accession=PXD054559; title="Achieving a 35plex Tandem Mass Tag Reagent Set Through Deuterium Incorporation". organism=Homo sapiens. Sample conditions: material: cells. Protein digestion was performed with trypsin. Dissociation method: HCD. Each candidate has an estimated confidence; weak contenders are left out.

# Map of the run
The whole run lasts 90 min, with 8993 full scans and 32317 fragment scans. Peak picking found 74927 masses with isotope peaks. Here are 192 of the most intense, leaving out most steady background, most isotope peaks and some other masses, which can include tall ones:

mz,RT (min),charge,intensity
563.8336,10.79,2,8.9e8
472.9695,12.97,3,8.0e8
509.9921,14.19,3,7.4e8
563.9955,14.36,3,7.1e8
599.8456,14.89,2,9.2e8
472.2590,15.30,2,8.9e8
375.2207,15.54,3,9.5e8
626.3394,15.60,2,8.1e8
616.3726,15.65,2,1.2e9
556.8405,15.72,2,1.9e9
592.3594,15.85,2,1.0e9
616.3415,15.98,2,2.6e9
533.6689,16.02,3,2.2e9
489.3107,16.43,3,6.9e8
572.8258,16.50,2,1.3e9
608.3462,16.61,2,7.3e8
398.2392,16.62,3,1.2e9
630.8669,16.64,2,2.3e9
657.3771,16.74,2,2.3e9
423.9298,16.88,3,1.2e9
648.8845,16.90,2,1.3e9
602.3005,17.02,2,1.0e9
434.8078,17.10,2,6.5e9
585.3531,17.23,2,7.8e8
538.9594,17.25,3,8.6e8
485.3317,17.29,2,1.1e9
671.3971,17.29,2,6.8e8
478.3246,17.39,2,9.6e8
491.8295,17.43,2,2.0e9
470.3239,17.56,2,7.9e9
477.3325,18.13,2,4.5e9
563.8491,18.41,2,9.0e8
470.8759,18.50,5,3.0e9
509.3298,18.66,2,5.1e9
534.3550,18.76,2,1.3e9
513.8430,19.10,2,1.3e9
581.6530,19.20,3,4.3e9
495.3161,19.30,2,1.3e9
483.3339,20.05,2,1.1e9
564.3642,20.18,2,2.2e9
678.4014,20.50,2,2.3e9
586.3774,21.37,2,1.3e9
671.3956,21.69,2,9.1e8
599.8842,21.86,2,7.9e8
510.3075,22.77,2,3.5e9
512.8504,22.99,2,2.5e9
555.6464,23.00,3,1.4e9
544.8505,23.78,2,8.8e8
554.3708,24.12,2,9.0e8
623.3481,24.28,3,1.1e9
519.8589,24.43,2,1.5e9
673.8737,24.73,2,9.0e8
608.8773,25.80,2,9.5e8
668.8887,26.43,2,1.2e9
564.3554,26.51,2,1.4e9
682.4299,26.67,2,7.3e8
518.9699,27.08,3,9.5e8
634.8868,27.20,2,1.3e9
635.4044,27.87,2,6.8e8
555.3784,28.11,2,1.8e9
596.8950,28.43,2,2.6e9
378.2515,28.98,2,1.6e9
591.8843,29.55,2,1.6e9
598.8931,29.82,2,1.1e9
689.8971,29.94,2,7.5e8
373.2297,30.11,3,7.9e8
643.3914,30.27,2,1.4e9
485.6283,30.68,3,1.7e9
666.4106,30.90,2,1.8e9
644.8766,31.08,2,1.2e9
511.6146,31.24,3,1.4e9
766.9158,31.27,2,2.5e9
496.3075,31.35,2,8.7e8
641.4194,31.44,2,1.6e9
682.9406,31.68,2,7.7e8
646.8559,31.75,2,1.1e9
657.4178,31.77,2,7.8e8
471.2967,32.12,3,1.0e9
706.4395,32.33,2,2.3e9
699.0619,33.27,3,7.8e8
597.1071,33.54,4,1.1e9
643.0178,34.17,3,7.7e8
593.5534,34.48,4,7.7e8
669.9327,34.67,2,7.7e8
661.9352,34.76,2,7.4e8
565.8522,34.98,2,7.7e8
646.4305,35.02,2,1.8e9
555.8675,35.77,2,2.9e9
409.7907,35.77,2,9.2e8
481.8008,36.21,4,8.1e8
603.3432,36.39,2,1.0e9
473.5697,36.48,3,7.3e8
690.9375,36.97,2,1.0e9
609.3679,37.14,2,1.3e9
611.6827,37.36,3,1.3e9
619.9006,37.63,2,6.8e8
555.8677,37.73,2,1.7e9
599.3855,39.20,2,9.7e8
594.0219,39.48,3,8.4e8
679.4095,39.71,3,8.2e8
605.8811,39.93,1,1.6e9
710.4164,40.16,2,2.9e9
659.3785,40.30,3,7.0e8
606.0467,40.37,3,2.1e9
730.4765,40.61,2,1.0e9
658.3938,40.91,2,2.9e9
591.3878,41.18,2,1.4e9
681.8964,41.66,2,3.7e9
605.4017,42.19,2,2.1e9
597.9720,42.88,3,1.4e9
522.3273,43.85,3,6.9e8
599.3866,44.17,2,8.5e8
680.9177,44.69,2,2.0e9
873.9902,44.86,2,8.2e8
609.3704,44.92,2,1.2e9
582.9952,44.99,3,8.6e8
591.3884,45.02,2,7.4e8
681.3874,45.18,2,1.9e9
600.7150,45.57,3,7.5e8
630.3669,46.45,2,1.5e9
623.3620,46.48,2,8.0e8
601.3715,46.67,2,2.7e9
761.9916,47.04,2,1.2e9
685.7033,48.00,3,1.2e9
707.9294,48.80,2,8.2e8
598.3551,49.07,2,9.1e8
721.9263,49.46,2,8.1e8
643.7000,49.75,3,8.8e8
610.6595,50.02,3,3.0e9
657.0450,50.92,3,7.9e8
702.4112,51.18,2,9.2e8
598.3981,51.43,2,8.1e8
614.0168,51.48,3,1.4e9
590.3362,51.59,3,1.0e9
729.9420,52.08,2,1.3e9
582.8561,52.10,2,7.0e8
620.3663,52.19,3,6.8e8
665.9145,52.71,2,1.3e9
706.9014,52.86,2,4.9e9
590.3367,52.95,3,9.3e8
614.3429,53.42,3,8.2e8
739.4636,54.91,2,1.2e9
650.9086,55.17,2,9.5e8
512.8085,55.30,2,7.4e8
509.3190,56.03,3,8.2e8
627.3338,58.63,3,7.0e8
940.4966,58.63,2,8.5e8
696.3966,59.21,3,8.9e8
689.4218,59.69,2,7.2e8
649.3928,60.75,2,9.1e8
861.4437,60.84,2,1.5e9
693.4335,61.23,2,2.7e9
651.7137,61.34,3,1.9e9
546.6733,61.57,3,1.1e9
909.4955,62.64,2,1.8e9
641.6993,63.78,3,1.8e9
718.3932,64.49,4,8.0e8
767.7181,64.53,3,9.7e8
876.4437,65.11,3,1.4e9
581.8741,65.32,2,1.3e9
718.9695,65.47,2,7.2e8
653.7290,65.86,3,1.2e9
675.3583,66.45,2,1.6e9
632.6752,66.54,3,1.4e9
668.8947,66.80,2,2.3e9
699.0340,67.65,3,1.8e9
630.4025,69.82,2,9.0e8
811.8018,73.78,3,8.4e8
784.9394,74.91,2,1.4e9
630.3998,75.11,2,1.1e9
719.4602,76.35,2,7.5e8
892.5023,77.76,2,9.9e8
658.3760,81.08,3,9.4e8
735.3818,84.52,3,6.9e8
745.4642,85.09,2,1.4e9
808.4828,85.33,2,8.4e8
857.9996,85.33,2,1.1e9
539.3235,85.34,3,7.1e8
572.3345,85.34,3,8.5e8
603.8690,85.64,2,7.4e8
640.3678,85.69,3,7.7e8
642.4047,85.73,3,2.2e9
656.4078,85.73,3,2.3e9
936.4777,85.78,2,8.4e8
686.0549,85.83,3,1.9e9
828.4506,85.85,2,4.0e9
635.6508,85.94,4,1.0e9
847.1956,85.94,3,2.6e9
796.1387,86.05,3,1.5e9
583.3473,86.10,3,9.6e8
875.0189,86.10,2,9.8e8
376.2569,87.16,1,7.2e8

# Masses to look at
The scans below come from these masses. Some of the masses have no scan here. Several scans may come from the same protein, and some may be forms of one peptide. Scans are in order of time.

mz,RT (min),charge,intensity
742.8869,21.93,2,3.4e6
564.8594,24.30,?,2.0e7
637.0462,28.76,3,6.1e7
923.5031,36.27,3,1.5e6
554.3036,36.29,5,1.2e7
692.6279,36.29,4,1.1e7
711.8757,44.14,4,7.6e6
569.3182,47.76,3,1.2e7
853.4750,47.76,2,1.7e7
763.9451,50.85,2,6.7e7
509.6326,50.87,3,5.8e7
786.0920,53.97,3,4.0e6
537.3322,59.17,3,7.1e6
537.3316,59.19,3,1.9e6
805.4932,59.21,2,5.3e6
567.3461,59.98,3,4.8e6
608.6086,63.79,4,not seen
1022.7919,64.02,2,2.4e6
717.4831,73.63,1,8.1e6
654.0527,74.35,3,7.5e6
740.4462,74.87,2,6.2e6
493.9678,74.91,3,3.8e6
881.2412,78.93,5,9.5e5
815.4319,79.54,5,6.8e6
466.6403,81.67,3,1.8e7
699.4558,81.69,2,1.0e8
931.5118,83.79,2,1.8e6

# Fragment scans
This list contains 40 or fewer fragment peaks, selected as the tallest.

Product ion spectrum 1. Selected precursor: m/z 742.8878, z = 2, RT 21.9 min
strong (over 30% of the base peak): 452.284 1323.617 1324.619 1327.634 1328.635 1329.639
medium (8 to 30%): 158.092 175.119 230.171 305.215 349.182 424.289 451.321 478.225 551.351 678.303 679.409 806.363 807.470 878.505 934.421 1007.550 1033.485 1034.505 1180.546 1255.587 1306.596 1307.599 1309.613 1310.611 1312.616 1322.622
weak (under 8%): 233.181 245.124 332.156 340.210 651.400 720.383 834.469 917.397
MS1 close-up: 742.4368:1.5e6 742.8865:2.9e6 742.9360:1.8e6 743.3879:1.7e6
Matches: {"(+304.21)-FVQQAEESSR": "99%"}
What each peak is: 158.092 = y1-NH3; 175.119 = y1; 245.124 = y2-NH3; 305.215 = tag ion; 332.156 = y3-NH3; 349.182 = y3; 424.289 = a1; 452.284 = b1; 478.225 = y4; 551.351 = b2; 678.303 = y6; 679.409 = b3; 806.363 = y7; 807.470 = b4; 878.505 = b5; 917.397 = y8-NH3; 934.421 = y8; 1007.550 = b6; 1033.485 = y9

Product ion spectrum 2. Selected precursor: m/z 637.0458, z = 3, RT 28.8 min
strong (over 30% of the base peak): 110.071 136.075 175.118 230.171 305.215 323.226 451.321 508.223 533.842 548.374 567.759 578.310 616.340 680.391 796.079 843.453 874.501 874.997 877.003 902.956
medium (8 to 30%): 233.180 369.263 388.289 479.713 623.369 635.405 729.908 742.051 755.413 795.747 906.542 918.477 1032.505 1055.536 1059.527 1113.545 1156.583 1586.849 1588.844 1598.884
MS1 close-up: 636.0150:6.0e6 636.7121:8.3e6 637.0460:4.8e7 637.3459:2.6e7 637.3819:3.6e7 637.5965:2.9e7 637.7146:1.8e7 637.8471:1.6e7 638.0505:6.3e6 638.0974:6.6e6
Matches: {"(+304.21)-K(+304.21)ITDYGGDK(+304.21)": "99%"}
What each peak is: 136.075 = imm Y; 305.215 = tag ion; 369.263 = b1^2; 451.321 = y1; 533.842 = b4^2; 623.369 = y3; 680.391 = y4; 729.908 = b8^2; 843.453 = y5; 1059.527 = y7

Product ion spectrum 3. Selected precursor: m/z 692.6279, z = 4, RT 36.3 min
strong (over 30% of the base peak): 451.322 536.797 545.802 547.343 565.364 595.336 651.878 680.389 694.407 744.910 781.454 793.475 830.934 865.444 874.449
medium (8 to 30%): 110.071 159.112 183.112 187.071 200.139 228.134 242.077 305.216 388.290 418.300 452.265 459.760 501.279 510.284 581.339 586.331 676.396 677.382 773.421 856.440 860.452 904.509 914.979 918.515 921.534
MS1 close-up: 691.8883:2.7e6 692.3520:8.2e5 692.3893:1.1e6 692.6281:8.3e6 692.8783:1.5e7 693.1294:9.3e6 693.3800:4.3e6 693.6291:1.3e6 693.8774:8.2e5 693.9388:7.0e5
Matches: {"(+304.21)-IEPHHTAVLGEGDSVQVENK(+304.21)": "99%"}
What each peak is: 110.071 = imm H; 187.071 = internal GE; 200.139 = internal VQ-CO; 228.134 = internal VQ; 305.216 = tag ion; 418.300 = b1; 451.322 = y1; 452.265 = y5-H2O^2; 459.760 = b5^2; 501.279 = b6-H2O^2; 510.284 = b6^2; 536.797 = b7-H2O^2; 545.802 = b7^2; 547.343 = b2; 565.364 = y2; 586.331 = b8-H2O^2; 595.336 = b8^2; 651.878 = b9^2; 676.396 = y3-H2O; 677.382 = y3-NH3; 680.389 = b10^2; 694.407 = y3; 744.910 = b11^2; 773.421 = b12^2; 781.454 = b4; 793.475 = y4; 830.934 = b13^2; 865.444 = b14-H2O^2; 874.449 = b14^2; 904.509 = y5-NH3; 914.979 = b15-H2O^2; 918.515 = b5; 921.534 = y5

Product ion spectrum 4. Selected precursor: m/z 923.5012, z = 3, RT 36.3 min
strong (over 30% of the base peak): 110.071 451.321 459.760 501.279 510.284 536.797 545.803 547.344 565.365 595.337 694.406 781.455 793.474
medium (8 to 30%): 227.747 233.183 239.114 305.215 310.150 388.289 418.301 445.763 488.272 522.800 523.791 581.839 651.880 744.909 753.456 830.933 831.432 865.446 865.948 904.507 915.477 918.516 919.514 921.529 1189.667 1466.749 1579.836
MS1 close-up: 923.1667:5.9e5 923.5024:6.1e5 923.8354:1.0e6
Matches: {"(+304.21)-IEPHHTAVLGEGDSVQVENK(+304.21) at M+1": "99%"}
What each peak is: 110.071 = imm H; 239.114 = internal HT; 305.215 = tag ion; 310.150 = internal HTA; 418.301 = b1; 451.321 = y1; 459.760 = b5^2; 501.279 = b6-H2O^2; 510.284 = b6^2; 536.797 = b7-H2O^2; 545.803 = b7^2; 547.344 = b2; 565.365 = y2; 595.337 = b8^2; 651.880 = b9^2; 694.406 = y3; 744.909 = b11^2; 753.456 = a4; 781.455 = b4; 793.474 = y4; 830.933 = b13^2; 831.432 = b13^2 M+1; 865.446 = b14-H2O^2; 865.948 = b14-H2O^2 M+1; 904.507 = y5-NH3; 918.516 = b5; 919.514 = b5 M+1; 921.529 = y5; 1189.667 = b8

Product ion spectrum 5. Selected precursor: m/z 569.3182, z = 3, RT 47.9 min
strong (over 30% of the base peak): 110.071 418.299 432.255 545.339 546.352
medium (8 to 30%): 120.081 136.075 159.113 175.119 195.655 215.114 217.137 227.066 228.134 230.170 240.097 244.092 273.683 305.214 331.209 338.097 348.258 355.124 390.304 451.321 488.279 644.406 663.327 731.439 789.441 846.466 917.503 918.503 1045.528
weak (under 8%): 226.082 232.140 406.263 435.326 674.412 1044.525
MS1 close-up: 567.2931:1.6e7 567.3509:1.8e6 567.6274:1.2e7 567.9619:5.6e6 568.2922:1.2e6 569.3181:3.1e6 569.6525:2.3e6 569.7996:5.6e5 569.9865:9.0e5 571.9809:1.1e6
Matches: {"(+304.21)-IQQDADSVITVGR": "99%"}
What each peak is: 175.119 = y1; 215.114 = y2-NH3; 232.140 = y2; 244.092 = internal QD; 305.214 = tag ion; 331.209 = y3; 390.304 = a1; 418.299 = b1; 432.255 = y4; 545.339 = y5; 546.352 = b2; 644.406 = y6; 674.412 = b3; 731.439 = y7; 789.441 = b4; 846.466 = y8; 917.503 = y9; 918.503 = y9 M+1; 1044.525 = b7-H2O; 1045.528 = b7-H2O M+1

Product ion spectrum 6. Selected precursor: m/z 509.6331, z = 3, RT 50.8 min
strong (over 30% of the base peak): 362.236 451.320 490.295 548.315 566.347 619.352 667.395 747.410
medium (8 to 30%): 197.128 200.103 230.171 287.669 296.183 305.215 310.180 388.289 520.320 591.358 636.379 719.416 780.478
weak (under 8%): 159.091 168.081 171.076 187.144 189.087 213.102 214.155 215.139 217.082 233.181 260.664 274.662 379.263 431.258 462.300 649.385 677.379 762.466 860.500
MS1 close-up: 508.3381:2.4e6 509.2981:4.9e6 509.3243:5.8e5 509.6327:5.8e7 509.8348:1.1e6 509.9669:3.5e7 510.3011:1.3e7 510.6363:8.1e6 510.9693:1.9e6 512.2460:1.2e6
Matches: {"(+304.21)-GWAQLTDK(+304.21)": "99%"}
What each peak is: 159.091 = imm W; 187.144 = internal LT-CO; 189.087 = internal TD-CO; 197.128 = internal LT-H2O; 200.103 = internal AQ; 215.139 = internal LT; 217.082 = internal TD; 305.215 = tag ion; 362.236 = b1; 451.320 = y1; 490.295 = y6^2; 520.320 = a2; 548.315 = b2; 566.347 = y2; 591.358 = a3; 619.352 = b3; 649.385 = y3-H2O; 667.395 = y3; 719.416 = a4; 747.410 = b4; 762.466 = y4-H2O; 780.478 = y4; 860.500 = b5

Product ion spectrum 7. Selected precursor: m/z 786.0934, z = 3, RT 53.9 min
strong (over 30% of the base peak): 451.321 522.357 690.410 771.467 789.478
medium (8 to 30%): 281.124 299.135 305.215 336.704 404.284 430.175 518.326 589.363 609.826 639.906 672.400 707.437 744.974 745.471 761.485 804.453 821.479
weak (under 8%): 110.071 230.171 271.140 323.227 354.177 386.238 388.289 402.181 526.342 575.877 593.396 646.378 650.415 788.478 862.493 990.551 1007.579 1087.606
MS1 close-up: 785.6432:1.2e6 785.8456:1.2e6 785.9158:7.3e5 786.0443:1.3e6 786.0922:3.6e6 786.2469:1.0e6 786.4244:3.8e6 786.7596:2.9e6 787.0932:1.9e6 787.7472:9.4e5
Matches: {"(+304.21)-VNATVPSNMMSVNGQAK(+304.21)": "99%"}
What each peak is: 271.140 = internal VNG; 281.124 = internal PSN-H2O; 299.135 = internal PSN; 305.215 = tag ion; 404.284 = b1; 430.175 = internal PSNM; 451.321 = y1; 518.326 = b2; 522.357 = y2; 589.363 = b3; 650.415 = y3; 672.400 = b4-H2O; 690.410 = b4; 707.437 = y4; 761.485 = a5; 771.467 = b5-H2O; 789.478 = b5; 804.453 = y5-NH3; 821.479 = y5; 990.551 = y7-NH3; 1007.579 = y7; 1087.606 = b8

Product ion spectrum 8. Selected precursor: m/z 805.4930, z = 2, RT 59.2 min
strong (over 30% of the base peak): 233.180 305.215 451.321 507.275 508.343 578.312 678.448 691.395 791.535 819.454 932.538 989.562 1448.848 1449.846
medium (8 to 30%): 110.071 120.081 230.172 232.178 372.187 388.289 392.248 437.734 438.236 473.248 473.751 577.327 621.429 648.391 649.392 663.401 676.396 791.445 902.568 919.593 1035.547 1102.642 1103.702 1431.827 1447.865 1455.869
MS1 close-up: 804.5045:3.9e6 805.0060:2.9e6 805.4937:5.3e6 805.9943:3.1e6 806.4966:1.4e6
Matches: {"(+304.21)-SDALQLGLGK(+304.21)": "99%"}
What each peak is: 305.215 = tag ion; 392.248 = b1; 451.321 = y1; 507.275 = b2; 508.343 = y2; 578.312 = b3; 621.429 = y3; 663.401 = a4; 678.448 = y4; 691.395 = b4; 791.535 = y5; 819.454 = b5; 902.568 = y6-NH3; 919.593 = y6; 932.538 = b6; 989.562 = b7; 1102.642 = b8

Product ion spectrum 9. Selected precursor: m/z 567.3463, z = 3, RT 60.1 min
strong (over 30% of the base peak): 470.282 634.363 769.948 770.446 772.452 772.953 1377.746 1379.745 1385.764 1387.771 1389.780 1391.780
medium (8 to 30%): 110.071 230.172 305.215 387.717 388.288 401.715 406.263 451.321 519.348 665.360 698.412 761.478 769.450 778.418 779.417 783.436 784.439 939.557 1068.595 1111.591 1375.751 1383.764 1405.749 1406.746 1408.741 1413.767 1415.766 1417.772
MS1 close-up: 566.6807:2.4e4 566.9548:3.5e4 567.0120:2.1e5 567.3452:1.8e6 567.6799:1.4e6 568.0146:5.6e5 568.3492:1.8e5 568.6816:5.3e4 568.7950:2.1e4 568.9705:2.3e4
Matches: {"(+304.21)-TLLELLDM(+15.99)K(+304.21)": "90%"}
What each peak is: 305.215 = tag ion; 406.263 = b1; 451.321 = y1; 470.282 = y5^2; 519.348 = b2; 761.478 = b4; 939.557 = y5; 1068.595 = y6

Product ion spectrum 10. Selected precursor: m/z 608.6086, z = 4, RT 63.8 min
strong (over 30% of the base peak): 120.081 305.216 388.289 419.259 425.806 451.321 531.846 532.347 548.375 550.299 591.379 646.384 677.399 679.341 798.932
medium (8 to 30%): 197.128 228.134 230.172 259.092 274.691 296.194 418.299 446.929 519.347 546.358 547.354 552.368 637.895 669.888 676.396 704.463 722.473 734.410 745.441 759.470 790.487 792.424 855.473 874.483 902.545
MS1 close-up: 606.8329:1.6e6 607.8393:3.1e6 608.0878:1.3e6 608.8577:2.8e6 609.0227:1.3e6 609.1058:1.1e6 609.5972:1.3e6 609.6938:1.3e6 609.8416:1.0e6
Matches: {"(+304.21)-NMEINK(+304.21)EELLGTK(+304.21)": "99%"}
What each peak is: 296.194 = y3-H2O^2; 305.216 = tag ion; 419.259 = b1; 451.321 = y1; 550.299 = b2; 552.368 = y2; 591.379 = y3-H2O; 669.888 = b6^2; 676.396 = internal NK(+304.21)E; 679.341 = b3; 704.463 = y4-H2O; 722.473 = y4; 734.410 = b7^2; 792.424 = b4; 798.932 = b8^2; 855.473 = b9^2

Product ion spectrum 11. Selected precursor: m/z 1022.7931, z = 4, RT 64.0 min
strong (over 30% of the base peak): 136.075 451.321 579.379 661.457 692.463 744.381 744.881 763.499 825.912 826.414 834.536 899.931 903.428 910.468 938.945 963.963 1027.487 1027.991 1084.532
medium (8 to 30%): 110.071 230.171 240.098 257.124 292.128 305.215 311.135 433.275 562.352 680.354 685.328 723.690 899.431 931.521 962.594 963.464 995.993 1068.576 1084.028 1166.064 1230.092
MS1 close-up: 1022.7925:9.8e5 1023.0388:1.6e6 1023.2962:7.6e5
Matches: {"(+304.21)-QLQEQHYQQYM(+15.99)QQLYQVQLAQQQAALQK(+304.21) at M+1": "95%"}
What each peak is: 110.071 = imm H; 136.075 = imm Y; 257.124 = internal QQ; 292.128 = internal YQ; 305.215 = tag ion; 433.275 = b1; 451.321 = y1; 562.352 = y2-NH3; 579.379 = y2; 680.354 = b8^2; 692.463 = y3; 744.381 = b9^2; 744.881 = b9^2 M+1; 763.499 = y4; 825.912 = b10^2; 826.414 = b10^2 M+1; 834.536 = y5; 899.431 = b11^2; 899.931 = b11^2 M+1; 931.521 = b5; 962.594 = y6; 963.464 = b12^2; 963.963 = b12^2 M+1; 1027.487 = b13^2; 1027.991 = b13^2 M+1; 1068.576 = b6; 1084.028 = b14^2; 1084.532 = b14^2 M+1

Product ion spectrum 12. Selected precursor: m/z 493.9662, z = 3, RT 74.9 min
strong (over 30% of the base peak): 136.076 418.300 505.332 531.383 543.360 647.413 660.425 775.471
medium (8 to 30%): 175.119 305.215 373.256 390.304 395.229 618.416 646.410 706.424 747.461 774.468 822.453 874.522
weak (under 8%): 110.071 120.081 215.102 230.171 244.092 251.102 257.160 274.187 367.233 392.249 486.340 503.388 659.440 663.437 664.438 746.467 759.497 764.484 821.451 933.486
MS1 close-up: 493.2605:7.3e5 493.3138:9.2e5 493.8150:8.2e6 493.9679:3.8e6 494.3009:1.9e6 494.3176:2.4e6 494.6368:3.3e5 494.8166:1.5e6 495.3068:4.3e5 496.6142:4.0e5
Matches: {"(+304.21)-LLQDYGLVVR": "99%"}
What each peak is: 136.076 = imm Y; 175.119 = y1; 244.092 = internal QD; 257.160 = y2-NH3; 274.187 = y2; 305.215 = tag ion; 373.256 = y3; 390.304 = a1; 418.300 = b1; 486.340 = y4; 503.388 = a2; 531.383 = b2; 543.360 = y5; 659.440 = b3; 706.424 = y6; 774.468 = b4; 821.451 = y7

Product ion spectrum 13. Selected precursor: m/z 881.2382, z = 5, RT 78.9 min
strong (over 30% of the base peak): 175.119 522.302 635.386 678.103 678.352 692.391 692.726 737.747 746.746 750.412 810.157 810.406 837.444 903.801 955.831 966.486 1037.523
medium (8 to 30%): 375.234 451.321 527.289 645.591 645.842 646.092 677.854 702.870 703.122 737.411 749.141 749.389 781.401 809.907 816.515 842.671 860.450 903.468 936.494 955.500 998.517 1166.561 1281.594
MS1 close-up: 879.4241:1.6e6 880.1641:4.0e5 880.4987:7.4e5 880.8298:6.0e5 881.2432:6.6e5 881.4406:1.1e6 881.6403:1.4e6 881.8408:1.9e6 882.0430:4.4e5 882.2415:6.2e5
Matches: {"NDDGK(+304.21)K(+304.21)ALVLDC(+57.02)HYPEDEVGQEDEAESDIFSIR": "90%"}
What each peak is: 175.119 = y1; 375.234 = y3; 522.302 = y4; 635.386 = y5; 750.412 = y6; 837.444 = y7; 966.486 = y8; 1037.523 = y9; 1166.561 = y10; 1281.594 = y11

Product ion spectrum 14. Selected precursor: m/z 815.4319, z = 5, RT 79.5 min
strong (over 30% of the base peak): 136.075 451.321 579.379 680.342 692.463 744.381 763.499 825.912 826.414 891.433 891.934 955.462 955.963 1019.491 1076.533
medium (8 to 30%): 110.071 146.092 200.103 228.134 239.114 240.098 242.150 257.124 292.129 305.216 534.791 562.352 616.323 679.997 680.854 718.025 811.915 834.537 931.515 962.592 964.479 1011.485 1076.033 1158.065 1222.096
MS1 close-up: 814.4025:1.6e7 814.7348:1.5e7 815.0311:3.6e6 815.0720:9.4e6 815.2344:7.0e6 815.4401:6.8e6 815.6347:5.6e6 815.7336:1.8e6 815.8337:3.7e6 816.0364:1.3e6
Matches: {"(+304.21)-QLQEQHYQQYMQQLYQVQLAQQQAALQK(+304.21) at M+2": "30%", "(+304.21)-QLQEQHYQQYMQQLYQ(+0.98)VQLAQQQAALQK(+304.21) at M+1": "25%", "(+304.21)-QLQEQHYQQYMQQLYQVQ(+0.98)LAQQQAALQK(+304.21) at M+1": "15%", "(+304.21)-QLQEQHYQQYMQQLYQVQLAQQ(+0.98)QAALQK(+304.21) at M+1": "15%", "something else": "15%"}
Deamidation and a 13C precursor both add about 1 Da.
What each peak is (top candidate): 110.071 = imm H; 136.075 = imm Y; 200.103 = internal AQ; 228.134 = internal QV; 242.150 = internal LQ; 257.124 = internal QQ; 292.129 = internal YQ; 305.216 = tag ion; 451.321 = y1; 534.791 = b6^2; 562.352 = y2-NH3; 579.379 = y2; 616.323 = b7^2; 692.463 = y3; 744.381 = b9^2; 763.499 = y4; 825.912 = b10^2; 826.414 = b10^2 M+1; 834.537 = y5; 891.433 = b11^2; 891.934 = b11^2 M+1; 931.515 = b5; 955.462 = b12^2; 955.963 = b12^2 M+1; 962.592 = y6; 1019.491 = b13^2; 1076.033 = b14^2; 1076.533 = b14^2 M+1

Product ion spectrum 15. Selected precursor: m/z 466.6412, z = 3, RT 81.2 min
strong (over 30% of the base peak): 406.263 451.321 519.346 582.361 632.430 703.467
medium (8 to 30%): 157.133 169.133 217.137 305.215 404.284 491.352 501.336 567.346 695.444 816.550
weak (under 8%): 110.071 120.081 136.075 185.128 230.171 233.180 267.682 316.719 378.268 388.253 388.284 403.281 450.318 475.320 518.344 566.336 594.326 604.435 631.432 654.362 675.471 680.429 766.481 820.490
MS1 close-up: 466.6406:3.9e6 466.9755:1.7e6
Matches: {"(+304.21)-TILALMK(+304.21)": "99%"}
What each peak is: 157.133 = internal LA-CO; 185.128 = internal LA; 305.215 = tag ion; 378.268 = a1; 406.263 = b1; 451.321 = y1; 491.352 = a2; 501.336 = b2-H2O; 519.346 = b2; 582.361 = y2; 604.435 = a3; 632.430 = b3; 675.471 = a4; 695.444 = y3; 703.467 = b4; 766.481 = y4; 816.550 = b5

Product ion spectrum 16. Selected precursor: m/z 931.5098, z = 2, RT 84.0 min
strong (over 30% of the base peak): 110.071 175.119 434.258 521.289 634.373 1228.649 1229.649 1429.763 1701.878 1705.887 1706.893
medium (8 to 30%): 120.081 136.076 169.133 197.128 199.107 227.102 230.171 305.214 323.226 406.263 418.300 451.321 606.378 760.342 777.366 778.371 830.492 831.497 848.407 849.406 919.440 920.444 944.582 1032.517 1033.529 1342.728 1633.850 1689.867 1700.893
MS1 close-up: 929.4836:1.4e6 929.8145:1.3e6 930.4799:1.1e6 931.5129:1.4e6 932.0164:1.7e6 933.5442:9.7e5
Matches: {"(+304.21)-ESLPVIAAPSMWTR": "99%"}
What each peak is: 175.119 = y1; 305.214 = tag ion; 406.263 = a1; 434.258 = b1; 521.289 = b2; 606.378 = a3; 634.373 = b3; 760.342 = y6-NH3; 777.366 = y6; 830.492 = b5; 848.407 = y7; 849.406 = y7 M+1; 919.440 = y8; 920.444 = y8 M+1; 1032.517 = y9; 1228.649 = y11

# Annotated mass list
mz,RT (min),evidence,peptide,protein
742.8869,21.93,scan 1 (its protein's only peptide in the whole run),(+304.21)-FVQQAEESSR,PEX13 (rests on one peptide)
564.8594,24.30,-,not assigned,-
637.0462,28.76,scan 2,(+304.21)-K(+304.21)ITDYGGDK(+304.21),SNRNP200
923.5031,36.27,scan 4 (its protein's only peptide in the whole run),(+304.21)-IEPHHTAVLGEGDSVQVENK(+304.21) at M+1,PIR (rests on one peptide)
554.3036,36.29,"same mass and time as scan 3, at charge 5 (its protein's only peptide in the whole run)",(+304.21)-IEPHHTAVLGEGDSVQVENK(+304.21),PIR (rests on one peptide)
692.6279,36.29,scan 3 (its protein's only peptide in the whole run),(+304.21)-IEPHHTAVLGEGDSVQVENK(+304.21),PIR (rests on one peptide)
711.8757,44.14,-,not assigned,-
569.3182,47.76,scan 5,(+304.21)-IQQDADSVITVGR,ACBD3
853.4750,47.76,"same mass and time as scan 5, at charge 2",(+304.21)-IQQDADSVITVGR,ACBD3
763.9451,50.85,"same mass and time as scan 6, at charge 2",(+304.21)-GWAQLTDK(+304.21),SNRNP200
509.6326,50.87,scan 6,(+304.21)-GWAQLTDK(+304.21),SNRNP200
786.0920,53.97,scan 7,(+304.21)-VNATVPSNMMSVNGQAK(+304.21),ACBD3
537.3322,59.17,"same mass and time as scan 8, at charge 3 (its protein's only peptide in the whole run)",(+304.21)-SDALQLGLGK(+304.21),PLAU (rests on one peptide)
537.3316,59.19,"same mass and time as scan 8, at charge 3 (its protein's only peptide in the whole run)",(+304.21)-SDALQLGLGK(+304.21),PLAU (rests on one peptide)
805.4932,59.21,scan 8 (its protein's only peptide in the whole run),(+304.21)-SDALQLGLGK(+304.21),PLAU (rests on one peptide)
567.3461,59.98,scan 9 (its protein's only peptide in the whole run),(+304.21)-TLLELLDM(+15.99)K(+304.21),UCKL1 (rests on one peptide)
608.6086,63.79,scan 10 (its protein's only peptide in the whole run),(+304.21)-NMEINK(+304.21)EELLGTK(+304.21),MRPS35 (rests on one peptide)
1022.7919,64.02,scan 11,(+304.21)-QLQEQHYQQYM(+15.99)QQLYQVQLAQQQAALQK(+304.21) at M+1,ACBD3
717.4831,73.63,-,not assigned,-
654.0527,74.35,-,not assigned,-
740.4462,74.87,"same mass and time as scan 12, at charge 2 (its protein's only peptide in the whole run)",(+304.21)-LLQDYGLVVR,EXD2 (rests on one peptide)
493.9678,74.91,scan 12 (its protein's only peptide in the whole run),(+304.21)-LLQDYGLVVR,EXD2 (rests on one peptide)
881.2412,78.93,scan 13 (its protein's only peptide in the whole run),NDDGK(+304.21)K(+304.21)ALVLDC(+57.02)HYPEDEVGQEDEAESDIFSIR,C1QBP (rests on one peptide)
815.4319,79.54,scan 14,(+304.21)-QLQEQHYQQYMQQLYQVQLAQQQAALQK(+304.21) at M+2 (only a guess),"ACBD3, if the peptide is right"
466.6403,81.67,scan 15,(+304.21)-TILALMK(+304.21),ANXA11
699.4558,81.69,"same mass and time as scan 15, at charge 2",(+304.21)-TILALMK(+304.21),ANXA11
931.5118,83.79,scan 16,(+304.21)-ESLPVIAAPSMWTR,ACBD3

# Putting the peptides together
- Scans 2 and 6: 2 peptides of U5 small nuclear ribonucleoprotein 200 kDa helicase (SNRNP200, O75643). These scans cover residues 178-186 and 1103-1110 of its 2136 residues.
- Scans 5, 7, 11 and 16: 4 peptides of Golgi resident protein GCP60 (ACBD3, Q9H3P7). These scans cover residues 279-306, 323-339, 364-377 and 387-399 of its 528 residues. Scan 14 may belong here too.